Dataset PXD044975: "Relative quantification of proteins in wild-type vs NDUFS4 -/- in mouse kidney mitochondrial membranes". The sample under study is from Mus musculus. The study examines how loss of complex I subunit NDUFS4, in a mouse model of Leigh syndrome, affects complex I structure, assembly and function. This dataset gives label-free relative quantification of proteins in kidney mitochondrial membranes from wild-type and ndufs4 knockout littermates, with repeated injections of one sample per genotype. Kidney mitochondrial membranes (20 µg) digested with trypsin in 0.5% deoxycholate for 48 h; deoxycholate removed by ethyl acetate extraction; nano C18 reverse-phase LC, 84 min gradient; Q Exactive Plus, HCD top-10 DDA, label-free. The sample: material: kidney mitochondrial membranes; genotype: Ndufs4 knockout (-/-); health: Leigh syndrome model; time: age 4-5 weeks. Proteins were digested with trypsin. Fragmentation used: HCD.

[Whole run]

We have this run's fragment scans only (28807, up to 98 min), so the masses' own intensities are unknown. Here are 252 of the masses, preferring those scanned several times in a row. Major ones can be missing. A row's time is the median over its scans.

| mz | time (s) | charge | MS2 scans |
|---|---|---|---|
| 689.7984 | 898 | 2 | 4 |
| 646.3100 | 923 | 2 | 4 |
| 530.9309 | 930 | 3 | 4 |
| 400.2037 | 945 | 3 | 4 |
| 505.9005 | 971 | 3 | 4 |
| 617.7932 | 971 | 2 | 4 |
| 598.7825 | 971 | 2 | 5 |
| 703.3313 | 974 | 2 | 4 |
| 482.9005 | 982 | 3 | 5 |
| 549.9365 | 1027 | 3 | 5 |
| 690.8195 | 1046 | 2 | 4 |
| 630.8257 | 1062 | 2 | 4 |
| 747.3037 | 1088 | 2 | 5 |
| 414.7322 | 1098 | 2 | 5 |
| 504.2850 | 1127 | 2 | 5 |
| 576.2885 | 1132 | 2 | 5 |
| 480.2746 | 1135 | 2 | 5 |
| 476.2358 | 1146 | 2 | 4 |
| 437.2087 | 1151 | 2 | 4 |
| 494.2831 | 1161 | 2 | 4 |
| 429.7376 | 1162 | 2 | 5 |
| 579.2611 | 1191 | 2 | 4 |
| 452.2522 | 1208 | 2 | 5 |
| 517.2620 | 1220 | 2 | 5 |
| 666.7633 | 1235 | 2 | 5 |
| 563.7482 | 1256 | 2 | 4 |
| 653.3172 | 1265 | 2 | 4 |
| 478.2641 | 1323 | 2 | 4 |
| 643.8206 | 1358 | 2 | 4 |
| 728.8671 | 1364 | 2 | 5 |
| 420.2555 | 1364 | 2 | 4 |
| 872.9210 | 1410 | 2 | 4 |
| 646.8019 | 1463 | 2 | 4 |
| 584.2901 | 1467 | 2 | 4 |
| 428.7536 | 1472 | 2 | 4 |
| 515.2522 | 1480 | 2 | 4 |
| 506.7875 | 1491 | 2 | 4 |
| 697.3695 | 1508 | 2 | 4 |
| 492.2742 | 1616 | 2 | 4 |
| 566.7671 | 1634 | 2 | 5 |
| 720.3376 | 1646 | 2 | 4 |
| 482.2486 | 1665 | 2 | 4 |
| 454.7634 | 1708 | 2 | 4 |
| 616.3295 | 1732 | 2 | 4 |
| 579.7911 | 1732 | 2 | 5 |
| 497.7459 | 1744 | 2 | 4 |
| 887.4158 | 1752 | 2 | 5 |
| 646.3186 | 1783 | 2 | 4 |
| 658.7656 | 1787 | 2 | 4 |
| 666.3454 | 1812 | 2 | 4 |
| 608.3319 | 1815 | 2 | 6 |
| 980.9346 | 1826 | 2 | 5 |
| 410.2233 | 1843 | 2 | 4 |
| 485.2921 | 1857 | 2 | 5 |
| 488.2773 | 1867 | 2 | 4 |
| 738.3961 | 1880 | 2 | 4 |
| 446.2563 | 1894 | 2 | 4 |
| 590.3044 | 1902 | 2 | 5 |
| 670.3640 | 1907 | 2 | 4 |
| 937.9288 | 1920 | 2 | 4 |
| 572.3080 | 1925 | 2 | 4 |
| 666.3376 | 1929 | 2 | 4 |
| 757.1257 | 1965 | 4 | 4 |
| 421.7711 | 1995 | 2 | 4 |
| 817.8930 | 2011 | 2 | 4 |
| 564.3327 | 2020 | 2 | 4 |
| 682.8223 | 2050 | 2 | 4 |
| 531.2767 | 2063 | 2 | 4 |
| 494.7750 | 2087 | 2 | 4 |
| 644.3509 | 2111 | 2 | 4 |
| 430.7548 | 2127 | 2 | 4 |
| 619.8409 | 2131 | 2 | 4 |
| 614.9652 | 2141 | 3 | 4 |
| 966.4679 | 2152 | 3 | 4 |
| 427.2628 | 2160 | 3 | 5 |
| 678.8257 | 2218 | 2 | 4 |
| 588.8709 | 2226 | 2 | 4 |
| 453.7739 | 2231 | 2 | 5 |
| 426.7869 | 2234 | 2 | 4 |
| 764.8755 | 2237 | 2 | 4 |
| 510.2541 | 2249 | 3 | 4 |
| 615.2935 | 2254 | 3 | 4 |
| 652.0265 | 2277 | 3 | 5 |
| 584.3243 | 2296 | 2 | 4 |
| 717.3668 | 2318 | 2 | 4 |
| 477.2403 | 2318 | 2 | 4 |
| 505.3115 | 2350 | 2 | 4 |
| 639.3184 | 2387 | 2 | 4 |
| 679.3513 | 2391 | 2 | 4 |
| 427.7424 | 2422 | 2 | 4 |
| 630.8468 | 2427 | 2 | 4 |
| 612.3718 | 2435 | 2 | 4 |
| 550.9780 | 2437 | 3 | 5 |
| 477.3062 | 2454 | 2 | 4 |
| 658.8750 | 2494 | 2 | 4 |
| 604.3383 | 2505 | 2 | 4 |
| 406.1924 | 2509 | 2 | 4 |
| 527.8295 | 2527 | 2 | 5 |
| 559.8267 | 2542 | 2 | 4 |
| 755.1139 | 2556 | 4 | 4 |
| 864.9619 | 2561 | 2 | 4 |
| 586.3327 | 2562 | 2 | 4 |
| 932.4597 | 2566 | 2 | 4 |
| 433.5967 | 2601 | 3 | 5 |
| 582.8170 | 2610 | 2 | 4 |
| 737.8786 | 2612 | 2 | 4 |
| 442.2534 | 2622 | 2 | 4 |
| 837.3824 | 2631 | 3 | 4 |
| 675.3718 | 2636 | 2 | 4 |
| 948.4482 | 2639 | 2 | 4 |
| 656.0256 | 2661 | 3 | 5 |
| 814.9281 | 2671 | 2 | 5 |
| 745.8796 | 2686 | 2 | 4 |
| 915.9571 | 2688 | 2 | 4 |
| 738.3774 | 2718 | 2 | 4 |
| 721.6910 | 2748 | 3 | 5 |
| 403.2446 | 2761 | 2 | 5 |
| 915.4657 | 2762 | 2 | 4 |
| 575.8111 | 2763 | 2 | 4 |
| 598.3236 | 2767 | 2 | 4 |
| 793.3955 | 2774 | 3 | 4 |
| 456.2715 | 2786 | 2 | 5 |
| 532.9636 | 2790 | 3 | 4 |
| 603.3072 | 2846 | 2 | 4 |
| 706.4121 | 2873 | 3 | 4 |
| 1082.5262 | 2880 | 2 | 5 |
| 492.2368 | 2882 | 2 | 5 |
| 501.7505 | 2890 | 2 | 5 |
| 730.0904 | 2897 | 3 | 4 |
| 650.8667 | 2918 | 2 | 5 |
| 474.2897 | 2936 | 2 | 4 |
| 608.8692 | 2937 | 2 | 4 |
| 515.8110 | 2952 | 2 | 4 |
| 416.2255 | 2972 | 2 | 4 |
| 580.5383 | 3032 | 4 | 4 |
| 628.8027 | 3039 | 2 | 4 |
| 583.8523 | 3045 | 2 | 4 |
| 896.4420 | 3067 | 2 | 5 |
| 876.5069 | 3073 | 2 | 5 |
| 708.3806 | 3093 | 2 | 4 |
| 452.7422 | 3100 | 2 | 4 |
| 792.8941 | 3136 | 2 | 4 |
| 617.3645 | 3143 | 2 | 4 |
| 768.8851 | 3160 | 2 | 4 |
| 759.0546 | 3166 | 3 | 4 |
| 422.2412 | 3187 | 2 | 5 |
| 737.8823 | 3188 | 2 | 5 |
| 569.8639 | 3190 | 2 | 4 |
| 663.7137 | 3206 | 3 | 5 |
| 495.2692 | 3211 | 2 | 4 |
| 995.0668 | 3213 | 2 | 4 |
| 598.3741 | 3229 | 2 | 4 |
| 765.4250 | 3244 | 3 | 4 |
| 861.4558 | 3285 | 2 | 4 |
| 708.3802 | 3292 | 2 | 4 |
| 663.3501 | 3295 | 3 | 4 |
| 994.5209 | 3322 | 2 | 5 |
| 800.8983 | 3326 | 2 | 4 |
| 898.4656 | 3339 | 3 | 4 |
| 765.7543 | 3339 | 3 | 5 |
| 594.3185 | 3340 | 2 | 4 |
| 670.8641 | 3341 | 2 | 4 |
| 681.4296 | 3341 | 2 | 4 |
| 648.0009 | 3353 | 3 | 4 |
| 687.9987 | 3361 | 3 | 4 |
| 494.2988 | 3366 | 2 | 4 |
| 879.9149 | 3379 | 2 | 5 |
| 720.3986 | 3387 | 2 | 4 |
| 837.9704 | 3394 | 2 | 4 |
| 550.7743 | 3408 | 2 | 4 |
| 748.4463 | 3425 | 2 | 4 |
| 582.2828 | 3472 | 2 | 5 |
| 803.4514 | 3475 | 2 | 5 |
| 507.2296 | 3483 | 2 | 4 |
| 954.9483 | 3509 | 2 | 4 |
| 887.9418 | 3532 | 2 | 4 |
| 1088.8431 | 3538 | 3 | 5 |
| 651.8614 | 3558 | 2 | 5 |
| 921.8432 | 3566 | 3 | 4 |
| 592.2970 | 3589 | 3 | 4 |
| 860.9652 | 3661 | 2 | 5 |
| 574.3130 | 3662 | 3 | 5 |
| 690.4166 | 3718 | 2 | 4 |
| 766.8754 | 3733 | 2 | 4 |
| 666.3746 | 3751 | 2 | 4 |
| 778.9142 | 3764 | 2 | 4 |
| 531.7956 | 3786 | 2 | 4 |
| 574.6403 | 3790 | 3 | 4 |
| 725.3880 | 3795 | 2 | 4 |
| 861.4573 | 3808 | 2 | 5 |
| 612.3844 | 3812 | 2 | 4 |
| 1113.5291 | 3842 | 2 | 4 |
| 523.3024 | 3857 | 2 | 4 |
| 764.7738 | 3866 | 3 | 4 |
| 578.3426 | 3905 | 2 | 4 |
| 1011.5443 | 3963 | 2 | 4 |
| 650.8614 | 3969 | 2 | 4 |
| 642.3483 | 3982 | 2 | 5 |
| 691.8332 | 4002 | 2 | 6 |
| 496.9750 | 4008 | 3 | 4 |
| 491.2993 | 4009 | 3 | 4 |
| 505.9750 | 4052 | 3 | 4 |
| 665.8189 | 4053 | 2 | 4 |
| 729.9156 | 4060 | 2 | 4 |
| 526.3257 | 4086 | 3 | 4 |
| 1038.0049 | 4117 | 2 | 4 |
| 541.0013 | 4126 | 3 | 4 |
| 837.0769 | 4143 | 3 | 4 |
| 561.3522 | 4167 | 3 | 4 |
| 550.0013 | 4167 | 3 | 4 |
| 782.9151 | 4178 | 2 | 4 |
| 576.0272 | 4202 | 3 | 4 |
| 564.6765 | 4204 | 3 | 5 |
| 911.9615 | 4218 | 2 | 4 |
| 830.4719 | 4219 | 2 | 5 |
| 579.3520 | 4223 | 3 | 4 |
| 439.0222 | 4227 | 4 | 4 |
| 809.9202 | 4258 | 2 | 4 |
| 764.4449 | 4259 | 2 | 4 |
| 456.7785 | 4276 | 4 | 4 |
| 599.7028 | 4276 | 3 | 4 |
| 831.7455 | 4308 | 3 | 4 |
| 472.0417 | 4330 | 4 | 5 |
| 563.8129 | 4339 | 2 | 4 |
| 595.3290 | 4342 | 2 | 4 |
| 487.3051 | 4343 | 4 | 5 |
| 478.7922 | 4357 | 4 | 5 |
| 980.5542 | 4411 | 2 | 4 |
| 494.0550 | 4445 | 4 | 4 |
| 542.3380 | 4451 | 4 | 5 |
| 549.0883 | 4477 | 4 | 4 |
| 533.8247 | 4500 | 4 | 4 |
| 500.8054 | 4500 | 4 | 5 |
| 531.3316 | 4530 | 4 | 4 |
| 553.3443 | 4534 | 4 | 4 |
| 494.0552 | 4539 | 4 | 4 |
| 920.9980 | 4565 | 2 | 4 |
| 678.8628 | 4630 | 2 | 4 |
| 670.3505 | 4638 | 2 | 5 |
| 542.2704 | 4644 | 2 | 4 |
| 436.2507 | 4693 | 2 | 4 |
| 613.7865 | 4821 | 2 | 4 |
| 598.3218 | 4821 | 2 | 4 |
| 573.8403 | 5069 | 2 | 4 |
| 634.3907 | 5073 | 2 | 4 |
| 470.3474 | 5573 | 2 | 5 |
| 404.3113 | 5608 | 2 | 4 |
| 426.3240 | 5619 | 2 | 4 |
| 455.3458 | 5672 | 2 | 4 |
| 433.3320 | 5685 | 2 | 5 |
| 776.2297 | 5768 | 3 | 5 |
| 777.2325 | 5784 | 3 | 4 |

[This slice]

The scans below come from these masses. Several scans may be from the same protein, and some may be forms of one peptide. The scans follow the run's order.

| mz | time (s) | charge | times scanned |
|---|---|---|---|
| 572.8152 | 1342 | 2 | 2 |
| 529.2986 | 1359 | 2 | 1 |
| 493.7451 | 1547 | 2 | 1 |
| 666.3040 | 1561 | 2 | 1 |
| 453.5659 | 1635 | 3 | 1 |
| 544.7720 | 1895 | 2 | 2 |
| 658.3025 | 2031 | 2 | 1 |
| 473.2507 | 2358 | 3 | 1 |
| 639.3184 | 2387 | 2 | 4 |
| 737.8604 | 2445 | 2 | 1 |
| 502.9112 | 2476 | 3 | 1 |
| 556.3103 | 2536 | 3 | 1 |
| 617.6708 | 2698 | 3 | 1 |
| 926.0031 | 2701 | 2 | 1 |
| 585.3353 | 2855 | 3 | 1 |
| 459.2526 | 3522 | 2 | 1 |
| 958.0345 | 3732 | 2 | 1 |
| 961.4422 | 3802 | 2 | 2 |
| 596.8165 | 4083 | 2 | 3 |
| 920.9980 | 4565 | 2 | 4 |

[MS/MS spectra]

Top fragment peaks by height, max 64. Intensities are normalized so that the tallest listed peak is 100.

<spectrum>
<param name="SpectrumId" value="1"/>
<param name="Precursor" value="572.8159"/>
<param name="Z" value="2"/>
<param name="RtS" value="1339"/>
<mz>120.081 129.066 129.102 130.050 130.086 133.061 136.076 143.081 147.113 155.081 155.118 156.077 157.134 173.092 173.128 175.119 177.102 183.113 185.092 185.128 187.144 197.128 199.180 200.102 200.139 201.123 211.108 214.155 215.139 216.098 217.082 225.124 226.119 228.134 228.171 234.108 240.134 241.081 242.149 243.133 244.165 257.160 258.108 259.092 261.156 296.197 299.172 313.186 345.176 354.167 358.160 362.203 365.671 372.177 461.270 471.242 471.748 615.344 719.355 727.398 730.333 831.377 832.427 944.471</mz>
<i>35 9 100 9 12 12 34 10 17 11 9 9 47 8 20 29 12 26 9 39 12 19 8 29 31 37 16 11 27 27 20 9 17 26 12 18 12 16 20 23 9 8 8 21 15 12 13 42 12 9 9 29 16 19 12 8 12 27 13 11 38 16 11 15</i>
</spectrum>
Best hit: IAQLEEVKQS
Confidence: 99%
Peaks accounted for:
m/z 157.134: a2
m/z 313.186: b3
m/z 185.128: b2
m/z 362.203: y3
m/z 216.098: y2-H2O
m/z 217.082: y2-NH3
m/z 372.177: int LEE
m/z 234.108: y2
m/z 719.355: y6
m/z 461.270: y4
m/z 471.748: y8-H2O++
m/z 345.176: y3-NH3
m/z 358.160: int EEV
m/z 354.167: int LEE-H2O
m/z 471.242: int LEEV

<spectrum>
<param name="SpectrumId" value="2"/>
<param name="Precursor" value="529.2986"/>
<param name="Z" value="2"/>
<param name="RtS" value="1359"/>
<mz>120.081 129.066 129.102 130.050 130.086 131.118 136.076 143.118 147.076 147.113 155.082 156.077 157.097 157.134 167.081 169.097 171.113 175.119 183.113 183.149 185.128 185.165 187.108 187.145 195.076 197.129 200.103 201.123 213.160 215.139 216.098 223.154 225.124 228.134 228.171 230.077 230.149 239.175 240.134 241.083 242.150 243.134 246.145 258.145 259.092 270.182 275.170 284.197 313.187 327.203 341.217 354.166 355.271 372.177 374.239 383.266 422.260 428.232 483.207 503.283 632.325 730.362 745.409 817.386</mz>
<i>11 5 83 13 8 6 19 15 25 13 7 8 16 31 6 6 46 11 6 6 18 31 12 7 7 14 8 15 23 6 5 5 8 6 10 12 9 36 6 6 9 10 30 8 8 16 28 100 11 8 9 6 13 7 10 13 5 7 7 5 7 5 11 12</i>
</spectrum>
Compared with scan 1, the neutral mass is about 87.03 Da lighter. Shared peaks include scan 1's b2 and b3. Moved by the same mass: that scan's y2 to 147.076 (y1 here), y3 to 275.170 (y2 here), y4 to 374.239 (y3 here), y6 to 632.325 (y5 here).
Best hit: IAQLEEVKQ
Confidence: 99%
Peaks accounted for:
m/z 157.134: a2
m/z 275.170: y2
m/z 147.076: y1
m/z 185.128: b2
m/z 130.050: y1-NH3
m/z 313.187: b3
m/z 745.409: y6
m/z 374.239: y3
m/z 258.145: y2-NH3
m/z 632.325: y5
m/z 428.232: y7-H2O++
m/z 129.066: y1-H2O
m/z 503.283: y4

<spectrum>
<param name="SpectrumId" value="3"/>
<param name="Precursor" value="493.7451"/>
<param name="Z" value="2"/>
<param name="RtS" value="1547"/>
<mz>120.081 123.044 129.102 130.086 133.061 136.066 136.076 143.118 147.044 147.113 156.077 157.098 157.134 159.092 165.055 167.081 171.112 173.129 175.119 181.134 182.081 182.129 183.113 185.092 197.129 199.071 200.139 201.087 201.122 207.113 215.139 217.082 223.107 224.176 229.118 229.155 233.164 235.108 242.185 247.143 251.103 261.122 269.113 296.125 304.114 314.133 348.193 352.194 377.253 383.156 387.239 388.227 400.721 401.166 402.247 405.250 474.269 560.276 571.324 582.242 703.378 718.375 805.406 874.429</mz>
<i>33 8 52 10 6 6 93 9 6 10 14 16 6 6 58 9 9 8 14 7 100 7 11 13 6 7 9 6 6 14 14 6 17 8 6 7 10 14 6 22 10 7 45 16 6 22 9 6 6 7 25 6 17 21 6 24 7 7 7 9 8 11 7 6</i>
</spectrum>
Best hit: KLYPSESY
Confidence: 95%
Peaks accounted for:
m/z 182.081: y1
m/z 136.076: imm. Y
m/z 269.113: y2
m/z 387.239: b3-H2O
m/z 405.250: b3
m/z 314.133: int PSE
m/z 401.166: int PSES
m/z 296.125: int PSE-H2O
m/z 718.375: b6
m/z 251.103: y2-H2O
m/z 582.242: y5
m/z 224.176: b2-H2O
m/z 571.324: b5-H2O
m/z 805.406: b7
m/z 304.114: int SES
m/z 388.227: b3-NH3
m/z 242.185: b2
m/z 377.253: a3

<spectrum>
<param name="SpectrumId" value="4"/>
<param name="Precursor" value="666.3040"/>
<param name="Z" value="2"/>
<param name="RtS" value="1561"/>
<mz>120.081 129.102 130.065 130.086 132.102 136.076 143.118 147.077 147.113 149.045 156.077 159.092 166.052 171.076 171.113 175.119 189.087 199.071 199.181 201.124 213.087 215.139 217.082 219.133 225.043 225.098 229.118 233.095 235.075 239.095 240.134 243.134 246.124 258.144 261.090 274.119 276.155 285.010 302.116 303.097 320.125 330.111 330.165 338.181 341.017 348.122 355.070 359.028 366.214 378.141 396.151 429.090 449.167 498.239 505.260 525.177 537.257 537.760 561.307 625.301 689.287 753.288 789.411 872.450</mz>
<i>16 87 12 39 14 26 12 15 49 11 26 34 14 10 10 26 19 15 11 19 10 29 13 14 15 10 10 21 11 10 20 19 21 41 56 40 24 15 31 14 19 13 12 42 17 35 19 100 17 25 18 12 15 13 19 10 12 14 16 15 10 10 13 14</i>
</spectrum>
Best hit: EEHM[+15.9949]IDWVEK
Confidence: 90%
Peaks accounted for:
m/z 129.102: y1-H2O
m/z 147.113: y1
m/z 258.144: y2-H2O
m/z 130.086: y1-NH3
m/z 159.092: imm. W
m/z 378.141: b3-H2O
m/z 276.155: y2
m/z 505.260: y8-CH4SO++
m/z 396.151: b3
m/z 561.307: y4
m/z 872.450: y7-CH4SO
m/z 537.760: y8++ M+1
m/z 789.411: y6
m/z 537.257: y8++
m/z 753.288: b6-H2O
m/z 525.177: b4-H2O

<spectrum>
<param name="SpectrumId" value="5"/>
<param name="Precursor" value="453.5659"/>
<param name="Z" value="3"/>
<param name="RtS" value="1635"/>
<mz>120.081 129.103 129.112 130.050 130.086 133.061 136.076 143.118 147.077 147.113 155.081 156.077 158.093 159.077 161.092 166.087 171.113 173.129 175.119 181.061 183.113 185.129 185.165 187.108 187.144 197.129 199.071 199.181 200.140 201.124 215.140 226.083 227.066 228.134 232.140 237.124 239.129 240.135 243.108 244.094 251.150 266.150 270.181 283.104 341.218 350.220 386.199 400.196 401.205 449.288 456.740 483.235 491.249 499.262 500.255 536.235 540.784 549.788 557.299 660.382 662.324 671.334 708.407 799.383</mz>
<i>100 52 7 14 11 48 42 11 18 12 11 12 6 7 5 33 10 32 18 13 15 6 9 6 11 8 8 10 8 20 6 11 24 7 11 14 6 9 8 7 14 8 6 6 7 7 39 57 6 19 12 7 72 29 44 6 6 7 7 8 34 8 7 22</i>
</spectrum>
Best hit: NRLDYHISVQN
Confidence: 99%
Peaks accounted for:
m/z 491.249: b8-H2O++
m/z 400.196: b6++
m/z 133.061: y1
m/z 500.255: b8++
m/z 136.076: imm. Y
m/z 662.324: b5
m/z 499.262: b4
m/z 799.383: b6
m/z 456.740: b7++
m/z 243.108: y2-H2O
m/z 244.094: y2-NH3
m/z 549.788: b9++
m/z 540.784: b9-H2O++

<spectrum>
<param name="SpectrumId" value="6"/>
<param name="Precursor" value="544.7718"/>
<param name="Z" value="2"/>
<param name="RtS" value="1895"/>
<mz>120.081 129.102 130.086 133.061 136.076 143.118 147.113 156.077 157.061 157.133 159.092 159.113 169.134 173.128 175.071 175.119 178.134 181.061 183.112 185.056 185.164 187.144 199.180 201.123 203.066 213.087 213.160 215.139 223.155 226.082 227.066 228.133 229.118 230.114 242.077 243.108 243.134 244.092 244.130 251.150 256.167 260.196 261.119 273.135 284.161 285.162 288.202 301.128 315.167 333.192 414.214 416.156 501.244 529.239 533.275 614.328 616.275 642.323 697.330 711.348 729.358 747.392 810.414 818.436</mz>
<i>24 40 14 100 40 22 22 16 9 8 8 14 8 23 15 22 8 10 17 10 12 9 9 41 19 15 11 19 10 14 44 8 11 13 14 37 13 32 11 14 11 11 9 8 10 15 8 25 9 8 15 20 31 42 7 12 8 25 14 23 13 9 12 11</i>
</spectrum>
Relative to scan 5, the neutral mass is about 270.15 Da lighter. Recurring here: scan 5's y1. Moved by the same mass: scan 5's b4 to 229.118 (b2 here), b6 to 529.239 (b4 here).
Best hit: LDYHISVQN
Confidence: 99%
Peaks accounted for:
m/z 133.061: y1
m/z 529.239: b4
m/z 201.123: a2
m/z 136.076: imm. Y
m/z 243.108: y2-H2O
m/z 244.092: y2-NH3
m/z 501.244: a4
m/z 642.323: b5
m/z 711.348: b6-H2O
m/z 416.156: int DYH
m/z 414.214: int YHI
m/z 729.358: b6
m/z 810.414: b7-H2O
m/z 614.328: a5
m/z 229.118: b2
m/z 315.167: int SVQ
m/z 261.119: y2

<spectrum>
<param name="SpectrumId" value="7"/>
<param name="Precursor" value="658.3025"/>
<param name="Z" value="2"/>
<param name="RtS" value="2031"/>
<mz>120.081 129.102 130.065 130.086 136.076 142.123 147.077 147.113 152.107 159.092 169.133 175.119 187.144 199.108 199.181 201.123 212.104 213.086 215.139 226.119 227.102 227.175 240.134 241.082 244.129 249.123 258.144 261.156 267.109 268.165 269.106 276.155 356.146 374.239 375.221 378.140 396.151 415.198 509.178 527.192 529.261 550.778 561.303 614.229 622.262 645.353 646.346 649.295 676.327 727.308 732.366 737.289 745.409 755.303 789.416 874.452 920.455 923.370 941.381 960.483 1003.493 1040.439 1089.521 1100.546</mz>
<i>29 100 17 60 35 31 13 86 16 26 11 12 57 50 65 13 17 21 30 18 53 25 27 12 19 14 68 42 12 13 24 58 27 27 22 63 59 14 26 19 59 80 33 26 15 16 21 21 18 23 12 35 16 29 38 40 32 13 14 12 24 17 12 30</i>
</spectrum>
Against scan 4, this peptide measures about 16.00 Da lighter. Shared peaks include that scan's b3, y1, y2, y4 and y6. Shifted by that mass, divided by the ion's charge: scan 4's y8++ to 529.261.
Best hit: EEHMIDWVEK
Confidence: 99%
Peaks accounted for:
m/z 129.102: y1-H2O
m/z 147.113: y1
m/z 258.144: y2-H2O
m/z 378.140: b3-H2O
m/z 130.086: y1-NH3
m/z 529.261: y8++
m/z 396.151: b3
m/z 276.155: y2
m/z 789.416: y6
m/z 737.289: b6-H2O
m/z 561.303: y4
m/z 920.455: y7
m/z 755.303: b6
m/z 159.092: imm. W
m/z 509.178: b4-H2O
m/z 269.106: int HM
m/z 727.308: a6
m/z 375.221: y3
m/z 649.295: precursor-H2O++
m/z 527.192: b4
m/z 676.327: y5
m/z 622.262: b5-H2O
m/z 941.381: b7
m/z 415.198: int IDW
m/z 923.370: b7-H2O
m/z 241.082: b2-H2O
m/z 267.109: int EH

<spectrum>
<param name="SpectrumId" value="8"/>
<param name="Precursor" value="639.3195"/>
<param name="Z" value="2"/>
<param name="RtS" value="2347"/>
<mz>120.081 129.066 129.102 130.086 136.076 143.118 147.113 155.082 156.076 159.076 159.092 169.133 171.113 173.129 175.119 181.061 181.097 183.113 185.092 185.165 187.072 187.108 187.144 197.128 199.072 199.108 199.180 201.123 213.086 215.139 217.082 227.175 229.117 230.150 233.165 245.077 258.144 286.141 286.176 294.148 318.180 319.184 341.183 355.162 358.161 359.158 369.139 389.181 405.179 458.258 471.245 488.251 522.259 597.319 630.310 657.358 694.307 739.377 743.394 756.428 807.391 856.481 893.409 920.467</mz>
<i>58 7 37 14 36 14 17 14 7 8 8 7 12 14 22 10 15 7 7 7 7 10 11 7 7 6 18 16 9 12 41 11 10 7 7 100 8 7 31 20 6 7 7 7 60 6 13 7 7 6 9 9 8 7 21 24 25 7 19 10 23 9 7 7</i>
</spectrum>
Best hit: DELLIGDVEM[+15.9949]K
Confidence: 99%
Peaks accounted for:
m/z 245.077: b2
m/z 358.161: b3
m/z 217.082: a2
m/z 129.102: y1-H2O
m/z 694.307: y6
m/z 807.391: y7
m/z 630.310: precursor-H2O++
m/z 294.148: y2
m/z 743.394: y7-CH4SO
m/z 147.113: y1
m/z 130.086: y1-NH3
m/z 471.245: b4
m/z 856.481: y8-CH4SO
m/z 522.259: y4
m/z 920.467: y8
m/z 230.150: y2-CH4SO
m/z 405.179: y3-H2O
m/z 286.141: int IGD
m/z 458.258: y4-CH4SO

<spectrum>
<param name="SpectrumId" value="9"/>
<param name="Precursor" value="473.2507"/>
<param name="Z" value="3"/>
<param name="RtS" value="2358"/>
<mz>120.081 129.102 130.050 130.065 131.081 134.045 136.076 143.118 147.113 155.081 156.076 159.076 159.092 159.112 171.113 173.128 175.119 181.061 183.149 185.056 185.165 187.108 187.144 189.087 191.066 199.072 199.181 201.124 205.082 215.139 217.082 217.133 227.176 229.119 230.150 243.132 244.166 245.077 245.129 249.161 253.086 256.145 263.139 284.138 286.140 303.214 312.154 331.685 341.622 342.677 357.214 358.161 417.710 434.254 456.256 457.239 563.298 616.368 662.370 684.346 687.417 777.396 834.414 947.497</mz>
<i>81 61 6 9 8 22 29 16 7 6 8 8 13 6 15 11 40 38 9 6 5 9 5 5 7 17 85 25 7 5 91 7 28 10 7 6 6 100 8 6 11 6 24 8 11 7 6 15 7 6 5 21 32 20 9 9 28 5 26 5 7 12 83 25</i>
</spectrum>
Compared with scan 8, this peptide measures about 140.11 Da heavier. The peaks in common include scan 8's b2 and b3. Shifted by that mass: scan 8's y2 to 434.254 (y3 here), y4 to 662.370 (y5 here), y6 to 834.414 (y7 here), y7 to 947.497 (y8 here).
Best hit: DELLIGDVEMKR
Confidence: 99%
Peaks accounted for:
m/z 245.077: b2
m/z 217.082: a2
m/z 199.181: int LL-CO
m/z 834.414: y7
m/z 175.119: y1
m/z 417.710: y7++
m/z 227.176: int LL
m/z 563.298: y4
m/z 662.370: y5
m/z 201.124: int VE-CO
m/z 947.497: y8
m/z 358.161: b3
m/z 434.254: y3
m/z 143.118: int IG-CO
m/z 171.113: int IG
m/z 331.685: y5++
m/z 777.396: y6
m/z 286.140: int IGD
m/z 229.119: int VE
m/z 303.214: y2
m/z 243.132: int EL
m/z 215.139: int EL-CO

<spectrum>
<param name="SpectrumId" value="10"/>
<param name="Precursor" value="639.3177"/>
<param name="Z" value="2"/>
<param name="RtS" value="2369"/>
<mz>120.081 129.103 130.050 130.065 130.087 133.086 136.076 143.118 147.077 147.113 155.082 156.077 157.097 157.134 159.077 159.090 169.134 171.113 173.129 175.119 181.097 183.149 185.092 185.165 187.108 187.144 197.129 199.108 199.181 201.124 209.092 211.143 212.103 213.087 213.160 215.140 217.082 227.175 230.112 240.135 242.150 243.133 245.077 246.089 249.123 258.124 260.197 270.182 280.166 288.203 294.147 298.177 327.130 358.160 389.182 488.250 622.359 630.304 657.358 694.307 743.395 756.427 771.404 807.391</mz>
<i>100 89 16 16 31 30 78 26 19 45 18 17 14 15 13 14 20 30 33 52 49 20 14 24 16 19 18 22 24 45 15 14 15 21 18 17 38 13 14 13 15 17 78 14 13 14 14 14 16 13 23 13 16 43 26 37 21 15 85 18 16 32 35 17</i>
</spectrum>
The same precursor as scan 8 and at about the same time. The peaks in common include scan 8's b2, b3, y1, y2, y6 and y7.
Best hit: DELLIGDVEM[+15.9949]K
Confidence: 99%
Peaks accounted for:
m/z 129.103: y1-H2O
m/z 245.077: b2
m/z 147.113: y1
m/z 358.160: b3
m/z 217.082: a2
m/z 130.087: y1-NH3
m/z 294.147: y2
m/z 694.307: y6
m/z 807.391: y7
m/z 743.395: y7-CH4SO

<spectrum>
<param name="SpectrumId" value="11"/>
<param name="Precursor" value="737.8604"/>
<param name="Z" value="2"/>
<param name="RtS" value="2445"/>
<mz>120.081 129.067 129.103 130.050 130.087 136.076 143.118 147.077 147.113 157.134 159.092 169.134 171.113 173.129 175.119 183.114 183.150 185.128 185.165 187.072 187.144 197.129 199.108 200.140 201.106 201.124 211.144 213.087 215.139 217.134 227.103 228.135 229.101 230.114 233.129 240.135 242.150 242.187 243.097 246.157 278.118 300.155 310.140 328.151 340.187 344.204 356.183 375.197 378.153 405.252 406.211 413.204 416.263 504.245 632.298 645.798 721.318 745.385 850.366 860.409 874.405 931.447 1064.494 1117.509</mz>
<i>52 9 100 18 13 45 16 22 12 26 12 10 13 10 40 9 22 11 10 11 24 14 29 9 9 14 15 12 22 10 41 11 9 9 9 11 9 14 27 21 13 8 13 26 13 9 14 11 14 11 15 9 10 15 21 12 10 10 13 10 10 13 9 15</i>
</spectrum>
Best hit: ALPETIEDAEKMQ
Confidence: 90%
Peaks accounted for:
m/z 157.134: a2
m/z 147.077: y1
m/z 130.050: y1-NH3
m/z 406.211: y3
m/z 278.118: y2
m/z 850.366: y7
m/z 645.798: y11++
m/z 185.128: b2
m/z 721.318: y6
m/z 129.067: y1-H2O
m/z 1064.494: y9

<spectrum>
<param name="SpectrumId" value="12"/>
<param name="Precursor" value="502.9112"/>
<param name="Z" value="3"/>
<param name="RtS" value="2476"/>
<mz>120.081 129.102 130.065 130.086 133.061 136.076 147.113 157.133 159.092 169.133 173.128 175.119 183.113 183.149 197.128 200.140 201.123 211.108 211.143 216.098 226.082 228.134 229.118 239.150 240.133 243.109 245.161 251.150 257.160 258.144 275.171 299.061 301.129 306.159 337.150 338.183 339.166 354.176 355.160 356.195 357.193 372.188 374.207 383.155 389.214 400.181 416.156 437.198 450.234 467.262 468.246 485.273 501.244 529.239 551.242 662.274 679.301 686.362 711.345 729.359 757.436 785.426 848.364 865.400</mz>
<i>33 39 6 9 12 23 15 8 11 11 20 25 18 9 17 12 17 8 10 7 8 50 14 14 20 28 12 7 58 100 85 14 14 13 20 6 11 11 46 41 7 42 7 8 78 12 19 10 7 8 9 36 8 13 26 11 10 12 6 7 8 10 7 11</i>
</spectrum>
Against scan 6, the neutral mass is about 418.18 Da heavier. Shared peaks include scan 6's b2, b4 and b6. Shifted by that mass: scan 6's y1 to 551.242 (y4 here), y2 to 679.301 (y5 here).
Best hit: LDYHISVQNMMR
Confidence: 99%
Peaks accounted for:
m/z 551.242: y4
m/z 175.119: y1
m/z 136.076: imm. Y
m/z 201.123: a2
m/z 229.118: b2
m/z 306.159: y2
m/z 529.239: b4
m/z 865.400: y7
m/z 662.274: y5-NH3
m/z 437.198: y3
m/z 679.301: y5
m/z 501.244: a4
m/z 211.108: b2-H2O
m/z 729.359: b6
m/z 711.345: b6-H2O

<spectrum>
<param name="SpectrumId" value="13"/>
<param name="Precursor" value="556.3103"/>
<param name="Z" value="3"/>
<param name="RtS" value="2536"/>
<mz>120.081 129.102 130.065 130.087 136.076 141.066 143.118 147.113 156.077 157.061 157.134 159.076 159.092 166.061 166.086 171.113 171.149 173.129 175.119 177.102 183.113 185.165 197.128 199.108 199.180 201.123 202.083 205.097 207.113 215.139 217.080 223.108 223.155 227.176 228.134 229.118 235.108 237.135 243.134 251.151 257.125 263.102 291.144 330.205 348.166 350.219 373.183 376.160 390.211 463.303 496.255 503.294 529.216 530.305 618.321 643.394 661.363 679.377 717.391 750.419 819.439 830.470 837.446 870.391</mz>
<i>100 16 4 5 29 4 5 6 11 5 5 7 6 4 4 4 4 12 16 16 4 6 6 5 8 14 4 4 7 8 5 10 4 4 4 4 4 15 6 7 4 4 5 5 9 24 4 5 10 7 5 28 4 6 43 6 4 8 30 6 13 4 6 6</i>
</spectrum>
Best hit: VHLISEASLVDLNTR
Confidence: 99%
Peaks accounted for:
m/z 618.321: y5
m/z 717.391: y6
m/z 503.294: y4
m/z 350.219: b3
m/z 175.119: y1
m/z 237.135: b2
m/z 819.439: b8-H2O
m/z 390.211: y3
m/z 679.377: b6
m/z 463.303: b4
m/z 750.419: b7
m/z 837.446: b8
m/z 830.470: y7
m/z 661.363: b6-H2O
m/z 373.183: y3-NH3

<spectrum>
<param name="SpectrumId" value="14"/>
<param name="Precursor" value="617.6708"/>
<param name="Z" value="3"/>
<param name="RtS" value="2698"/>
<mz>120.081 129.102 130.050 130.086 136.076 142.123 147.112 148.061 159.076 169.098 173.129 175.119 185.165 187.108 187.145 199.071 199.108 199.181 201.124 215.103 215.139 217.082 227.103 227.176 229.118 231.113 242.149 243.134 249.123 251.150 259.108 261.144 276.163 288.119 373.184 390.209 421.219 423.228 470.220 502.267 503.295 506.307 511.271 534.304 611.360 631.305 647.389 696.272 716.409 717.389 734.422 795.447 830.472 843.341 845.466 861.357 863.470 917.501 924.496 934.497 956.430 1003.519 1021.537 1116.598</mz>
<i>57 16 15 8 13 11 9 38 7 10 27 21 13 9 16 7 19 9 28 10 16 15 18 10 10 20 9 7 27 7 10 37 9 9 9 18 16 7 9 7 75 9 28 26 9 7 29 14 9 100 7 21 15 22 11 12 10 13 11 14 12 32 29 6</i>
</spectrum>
Relative to scan 13, the neutral mass is about 184.08 Da heavier. Recurring here: scan 13's y1, y3, y4, y6 and y7. Shifted by that mass: that scan's b2 to 421.219 (b4 here), b3 to 534.304 (b5 here), b4 to 647.389 (b6 here), b6 to 863.470 (b8 here), b7 to 934.497 (b9 here).
Best hit: SPVHLISEASLVDLNTR
Confidence: 99%
Peaks accounted for:
m/z 717.389: y6
m/z 503.295: y4
m/z 1003.519: b10-H2O
m/z 647.389: b6
m/z 1021.537: b10
m/z 201.124: int IS
m/z 511.271: b10++
m/z 173.129: int IS-CO
m/z 534.304: b5
m/z 175.119: y1
m/z 390.209: y3
m/z 421.219: b4
m/z 830.472: y7
m/z 217.082: int SE
m/z 934.497: b9
m/z 917.501: y8
m/z 227.176: int LI
m/z 863.470: b8
m/z 215.103: int VD
m/z 229.118: int DL
m/z 199.181: int LI-CO
m/z 276.163: y2
m/z 373.184: y3-NH3
m/z 187.108: int VD-CO
m/z 716.409: b7-H2O
m/z 288.119: int SEA
m/z 506.307: a5
m/z 159.076: int AS
m/z 734.422: b7
m/z 251.150: int HL
m/z 199.071: int SE-H2O
m/z 423.228: b8-H2O++
m/z 502.267: b10-H2O++
m/z 1116.598: b11-H2O

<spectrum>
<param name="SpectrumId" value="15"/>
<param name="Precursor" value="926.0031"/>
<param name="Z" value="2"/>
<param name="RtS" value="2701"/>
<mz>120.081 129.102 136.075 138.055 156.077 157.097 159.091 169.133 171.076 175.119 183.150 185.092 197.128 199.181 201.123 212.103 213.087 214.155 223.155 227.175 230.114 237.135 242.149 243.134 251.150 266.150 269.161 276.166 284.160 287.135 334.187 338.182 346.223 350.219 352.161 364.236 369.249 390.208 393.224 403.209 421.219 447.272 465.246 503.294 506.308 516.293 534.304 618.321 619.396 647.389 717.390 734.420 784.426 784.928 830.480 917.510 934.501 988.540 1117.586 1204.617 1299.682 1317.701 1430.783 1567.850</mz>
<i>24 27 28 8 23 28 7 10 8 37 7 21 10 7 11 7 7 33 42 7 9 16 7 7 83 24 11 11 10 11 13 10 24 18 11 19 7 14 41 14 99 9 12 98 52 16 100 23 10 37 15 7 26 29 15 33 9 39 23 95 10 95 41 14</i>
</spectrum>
Same neutral mass as scan 14, in a different charge state and at about the same time. Shared peaks include that scan's b9, y1, y2, y3, y4, y6, y7 and y8.
Best hit: SPVHLISEASLVDLNTR
Confidence: 99%
Peaks accounted for:
m/z 534.304: b5
m/z 421.219: b4
m/z 503.294: y4
m/z 1204.617: y11
m/z 1317.701: y12
m/z 251.150: int HL
m/z 506.308: a5
m/z 223.155: int HL-CO
m/z 1430.783: y13
m/z 393.224: a4
m/z 988.540: y9
m/z 175.119: y1
m/z 647.389: b6
m/z 917.510: y8
m/z 784.928: y14++ M+1
m/z 157.097: a2
m/z 784.426: y14++
m/z 266.150: b3-H2O
m/z 618.321: y5
m/z 1117.586: y10
m/z 185.092: b2
m/z 364.236: int HLI
m/z 350.219: int VHL
m/z 237.135: int VH
m/z 516.293: b5-H2O
m/z 717.390: y6
m/z 830.480: y7
m/z 403.209: b4-H2O
m/z 390.208: y3
m/z 1567.850: y14
m/z 334.187: int PVH
m/z 276.166: y2
m/z 201.123: int IS
m/z 619.396: a6
m/z 1299.682: y12-H2O
m/z 169.133: int PV-CO
m/z 284.160: b3
m/z 197.128: int PV
m/z 934.501: b9
m/z 447.272: int PVHL
m/z 199.181: int LI-CO
m/z 227.175: int LI
m/z 734.420: b7

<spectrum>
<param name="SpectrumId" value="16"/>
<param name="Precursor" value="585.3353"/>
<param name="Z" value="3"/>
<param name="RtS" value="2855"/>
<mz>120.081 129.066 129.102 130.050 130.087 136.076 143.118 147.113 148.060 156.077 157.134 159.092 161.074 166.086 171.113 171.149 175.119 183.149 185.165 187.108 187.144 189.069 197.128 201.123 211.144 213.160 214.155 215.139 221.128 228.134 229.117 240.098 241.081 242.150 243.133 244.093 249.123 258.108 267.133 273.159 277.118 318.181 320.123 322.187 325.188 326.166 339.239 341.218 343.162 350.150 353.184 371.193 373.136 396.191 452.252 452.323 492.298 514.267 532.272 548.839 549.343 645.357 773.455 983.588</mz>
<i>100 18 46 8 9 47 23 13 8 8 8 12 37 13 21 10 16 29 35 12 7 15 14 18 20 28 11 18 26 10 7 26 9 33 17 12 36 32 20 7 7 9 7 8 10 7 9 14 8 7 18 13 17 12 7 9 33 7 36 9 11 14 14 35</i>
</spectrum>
Best hit: GMEQIVLPIKLPSSNK
Confidence: 90%
Peaks accounted for:
m/z 129.102: y1-H2O
m/z 161.074: a2
m/z 532.272: y5
m/z 983.588: y9
m/z 492.298: y9++
m/z 353.184: int EQI-H2O
m/z 189.069: b2
m/z 773.455: y7
m/z 645.357: y6
m/z 341.218: int QIV
m/z 371.193: int EQI
m/z 147.113: y1
m/z 166.086: y3-NH3++
m/z 549.343: y10++ M+1
m/z 130.087: y1-NH3
m/z 452.323: int LPIK
m/z 339.239: int PIK
m/z 548.839: y10++
m/z 514.267: y5-H2O

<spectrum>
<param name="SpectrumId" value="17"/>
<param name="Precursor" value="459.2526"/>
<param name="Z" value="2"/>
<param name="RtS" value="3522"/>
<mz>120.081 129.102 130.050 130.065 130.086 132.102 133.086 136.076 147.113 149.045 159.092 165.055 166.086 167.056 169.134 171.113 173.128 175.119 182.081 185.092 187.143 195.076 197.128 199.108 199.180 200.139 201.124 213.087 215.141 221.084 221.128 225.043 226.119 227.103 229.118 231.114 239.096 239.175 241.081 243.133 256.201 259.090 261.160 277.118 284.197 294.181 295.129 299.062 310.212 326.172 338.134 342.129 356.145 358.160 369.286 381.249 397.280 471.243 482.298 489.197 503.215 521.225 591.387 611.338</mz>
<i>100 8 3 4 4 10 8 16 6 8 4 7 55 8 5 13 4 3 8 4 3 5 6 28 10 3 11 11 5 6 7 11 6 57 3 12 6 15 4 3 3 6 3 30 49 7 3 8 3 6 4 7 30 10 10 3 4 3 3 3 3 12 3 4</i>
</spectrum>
Best hit: LGLIPEEF
Confidence: 95%
Peaks accounted for:
m/z 120.081: imm. F
m/z 166.086: y1
m/z 284.197: b3
m/z 356.145: int PEE
m/z 277.118: y2-H2O
m/z 171.113: b2
m/z 521.225: y4
m/z 369.286: a4
m/z 397.280: b4
m/z 338.134: int PEE-H2O
m/z 381.249: int GLIP
m/z 295.129: y2
m/z 256.201: a3
m/z 503.215: y4-H2O

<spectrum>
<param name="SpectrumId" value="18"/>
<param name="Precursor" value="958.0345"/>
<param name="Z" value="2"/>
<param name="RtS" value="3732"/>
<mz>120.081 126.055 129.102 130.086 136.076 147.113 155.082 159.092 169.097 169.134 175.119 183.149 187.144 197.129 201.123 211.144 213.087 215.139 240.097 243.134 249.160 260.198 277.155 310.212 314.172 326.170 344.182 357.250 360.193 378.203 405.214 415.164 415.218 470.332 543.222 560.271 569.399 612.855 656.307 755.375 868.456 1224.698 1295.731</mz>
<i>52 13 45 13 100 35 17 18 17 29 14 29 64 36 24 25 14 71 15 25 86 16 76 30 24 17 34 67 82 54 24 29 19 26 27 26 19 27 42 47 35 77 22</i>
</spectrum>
Best hit: YLTLEAPGMEQIVLPIK
Confidence: 99%
Peaks accounted for:
m/z 136.076: imm. Y
m/z 249.160: a2
m/z 360.193: b3-H2O
m/z 1224.698: y11
m/z 277.155: b2
m/z 215.139: int LT
m/z 357.250: y3
m/z 187.144: int LT-CO
m/z 378.203: b3
m/z 129.102: y1-H2O
m/z 656.307: int PGMEQI
m/z 197.129: int LT-H2O
m/z 147.113: y1
m/z 344.182: int TLE
m/z 310.212: int VLP
m/z 183.149: int LP-CO
m/z 415.164: int PGME
m/z 543.222: int PGMEQ
m/z 612.855: y11++
m/z 470.332: y4
m/z 211.144: int LP
m/z 243.134: int LE
m/z 314.172: int LEA
m/z 1295.731: y12
m/z 569.399: y5
m/z 415.218: int TLEA
m/z 326.170: int TLE-H2O
m/z 155.082: int PG
m/z 169.097: int AP
m/z 260.198: y2
m/z 130.086: y1-NH3

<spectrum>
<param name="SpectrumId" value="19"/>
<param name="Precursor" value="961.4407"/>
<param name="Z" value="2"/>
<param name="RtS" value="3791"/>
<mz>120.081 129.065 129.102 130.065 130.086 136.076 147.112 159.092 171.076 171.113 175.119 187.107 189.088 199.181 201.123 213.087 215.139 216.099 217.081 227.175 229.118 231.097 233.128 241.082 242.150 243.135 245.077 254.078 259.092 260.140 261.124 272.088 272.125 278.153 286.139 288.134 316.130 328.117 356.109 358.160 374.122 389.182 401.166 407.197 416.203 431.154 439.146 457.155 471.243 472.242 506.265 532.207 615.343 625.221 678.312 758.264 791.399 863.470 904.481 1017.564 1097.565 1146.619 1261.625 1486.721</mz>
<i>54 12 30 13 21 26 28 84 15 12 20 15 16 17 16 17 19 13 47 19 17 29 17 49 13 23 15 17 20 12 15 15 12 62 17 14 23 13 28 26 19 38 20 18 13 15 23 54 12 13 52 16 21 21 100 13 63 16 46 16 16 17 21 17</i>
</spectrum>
Best hit: EEDTWDELLIGDVEMK
Confidence: 99%
Peaks accounted for:
m/z 678.312: y6
m/z 159.092: imm. W
m/z 791.399: y7
m/z 278.153: y2
m/z 457.155: b4-H2O
m/z 506.265: y4
m/z 241.082: b2-H2O
m/z 217.081: int DT
m/z 904.481: y8
m/z 389.182: y3-H2O
m/z 129.102: y1-H2O
m/z 231.097: a2
m/z 147.112: y1
m/z 356.109: b3-H2O
m/z 358.160: int DEL
m/z 243.135: int EL
m/z 130.086: y1-NH3
m/z 1261.625: y11
m/z 401.166: int GDVE
m/z 259.092: b2
m/z 227.175: int LL
m/z 215.139: int EL-CO
m/z 374.122: b3
m/z 407.197: y3
m/z 229.118: int VE
m/z 199.181: int LL-CO
m/z 286.139: int IGD
m/z 1146.619: y10
m/z 189.088: int DT-CO
m/z 201.123: int VE-CO
m/z 532.207: int EDTW
m/z 1017.564: y9
m/z 261.124: y2-NH3
m/z 245.077: int ED
m/z 431.154: int WDE
m/z 288.134: int TW
m/z 758.264: b6-H2O
m/z 171.113: int IG
m/z 272.125: int GDV
m/z 471.243: int DELL
m/z 260.140: y2-H2O

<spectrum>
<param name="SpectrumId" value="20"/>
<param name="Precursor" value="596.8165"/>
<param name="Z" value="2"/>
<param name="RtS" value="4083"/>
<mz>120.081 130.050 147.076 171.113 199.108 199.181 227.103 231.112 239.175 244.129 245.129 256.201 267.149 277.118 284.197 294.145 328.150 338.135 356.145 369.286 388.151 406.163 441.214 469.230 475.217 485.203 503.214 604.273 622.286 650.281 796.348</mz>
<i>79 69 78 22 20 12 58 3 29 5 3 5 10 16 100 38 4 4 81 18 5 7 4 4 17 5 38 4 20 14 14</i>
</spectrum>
Against scan 17, this peptide measures about 275.13 Da heavier. The peaks in common include scan 17's b2 and b3. Moved by the same mass: scan 17's y1 to 441.214 (y3 here), y4 to 796.348 (y6 here).
Best hit: LGLIPEEFFQ
Confidence: 99%
Peaks accounted for:
m/z 284.197: b3
m/z 356.145: int PEE
m/z 120.081: imm. F
m/z 147.076: y1
m/z 130.050: y1-NH3
m/z 227.103: int PE
m/z 294.145: y2
m/z 503.214: int PEEF
m/z 171.113: b2
m/z 199.108: int PE-CO
m/z 277.118: y2-NH3
m/z 796.348: y6
m/z 650.281: int PEEFF
m/z 406.163: int EEF
m/z 388.151: int EEF-H2O
m/z 256.201: a3
m/z 441.214: y3
m/z 469.230: int IPEE
m/z 338.135: int PEE-H2O

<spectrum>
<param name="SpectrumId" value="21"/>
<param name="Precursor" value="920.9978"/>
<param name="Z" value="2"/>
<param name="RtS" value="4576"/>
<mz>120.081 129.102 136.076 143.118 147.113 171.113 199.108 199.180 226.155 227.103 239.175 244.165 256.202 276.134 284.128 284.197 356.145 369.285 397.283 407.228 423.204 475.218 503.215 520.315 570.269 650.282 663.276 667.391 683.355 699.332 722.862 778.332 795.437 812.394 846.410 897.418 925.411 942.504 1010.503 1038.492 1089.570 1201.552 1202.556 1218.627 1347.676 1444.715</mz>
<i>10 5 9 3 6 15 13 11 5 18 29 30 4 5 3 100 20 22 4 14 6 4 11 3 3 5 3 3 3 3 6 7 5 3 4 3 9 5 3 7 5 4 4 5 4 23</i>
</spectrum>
Relative to scan 20, the neutral mass is about 648.36 Da heavier. Recurring here: that scan's b2 and b3. Shifted by that mass: that scan's y1 to 795.437 (y6 here), y2 to 942.504 (y7 here), y3 to 1089.570 (y8 here), y6 to 1444.715 (y11 here).
Best hit: LGLIPEEFFQFLYPK
Confidence: 99%
Peaks accounted for:
m/z 284.197: b3
m/z 244.165: y2
m/z 1444.715: y11
m/z 369.285: a4
m/z 356.145: int PEE
m/z 227.103: int PE
m/z 171.113: b2
m/z 407.228: y3
m/z 199.108: int PE-CO
m/z 503.215: int PEEF
m/z 120.081: imm. F
m/z 136.076: imm. Y
m/z 722.862: y11++
m/z 423.204: int FFQ
m/z 147.113: y1
m/z 795.437: y6
m/z 129.102: y1-H2O
m/z 226.155: y2-H2O
m/z 942.504: y7
m/z 650.282: int PEEFF
m/z 1218.627: y9
m/z 276.134: int FQ
m/z 1089.570: y8
m/z 256.202: a3
m/z 1347.676: y10
m/z 397.283: b4
m/z 520.315: y4
m/z 667.391: y5
m/z 143.118: a2
m/z 570.269: int FFQF

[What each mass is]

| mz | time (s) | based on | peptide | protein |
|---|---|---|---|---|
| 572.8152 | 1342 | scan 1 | IAQLEEVKQS | Atp5pb |
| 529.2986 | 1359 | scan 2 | IAQLEEVKQ | Atp5pb |
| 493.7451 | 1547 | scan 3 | KLYPSESY | Mtarc2 |
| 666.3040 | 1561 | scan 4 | EEHM[+15.9949]IDWVEK | Atp5pb |
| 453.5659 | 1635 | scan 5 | NRLDYHISVQN | Atp5pb |
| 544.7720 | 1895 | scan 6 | LDYHISVQN | Atp5pb |
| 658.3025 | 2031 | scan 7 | EEHMIDWVEK | Atp5pb |
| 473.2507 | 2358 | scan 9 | DELLIGDVEMKR | Mtarc2 |
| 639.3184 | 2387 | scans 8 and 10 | DELLIGDVEM[+15.9949]K | Mtarc2 |
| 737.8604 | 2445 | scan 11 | ALPETIEDAEKMQ | Slc22a2 |
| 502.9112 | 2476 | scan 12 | LDYHISVQNMMR | Atp5pb |
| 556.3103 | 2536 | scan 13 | VHLISEASLVDLNTR | Mtarc2 |
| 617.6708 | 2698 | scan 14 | SPVHLISEASLVDLNTR | Mtarc2 |
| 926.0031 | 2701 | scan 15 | SPVHLISEASLVDLNTR | Mtarc2 |
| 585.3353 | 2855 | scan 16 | GMEQIVLPIKLPSSNK | Mtarc2 |
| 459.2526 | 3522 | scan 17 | LGLIPEEF | Atp5pb |
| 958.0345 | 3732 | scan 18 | YLTLEAPGMEQIVLPIK | Mtarc2 |
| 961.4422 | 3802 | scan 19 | EEDTWDELLIGDVEMK | Mtarc2 |
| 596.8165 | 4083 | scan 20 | LGLIPEEFFQ | Atp5pb |
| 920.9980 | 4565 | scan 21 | LGLIPEEFFQFLYPK | Atp5pb |

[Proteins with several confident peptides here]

- Scans 1, 2, 4, 5, 6, 7, 12, 17, 20 and 21: 9 peptides of ATP synthase peripheral stalk subunit b, mitochondrial (Atp5pb, Q9CQQ7). These scans cover residues 56-70, 132-141, 195-208 and 212-221 of its 256 residues.
- Scans 3, 8, 9, 10, 13, 14, 15, 16, 18 and 19: 8 peptides of Mitochondrial amidoxime reducing component 2 (Mtarc2, Q922Q1). These scans cover residues 122-144, 193-200, 212-228 and 251-267 of its 338 residues.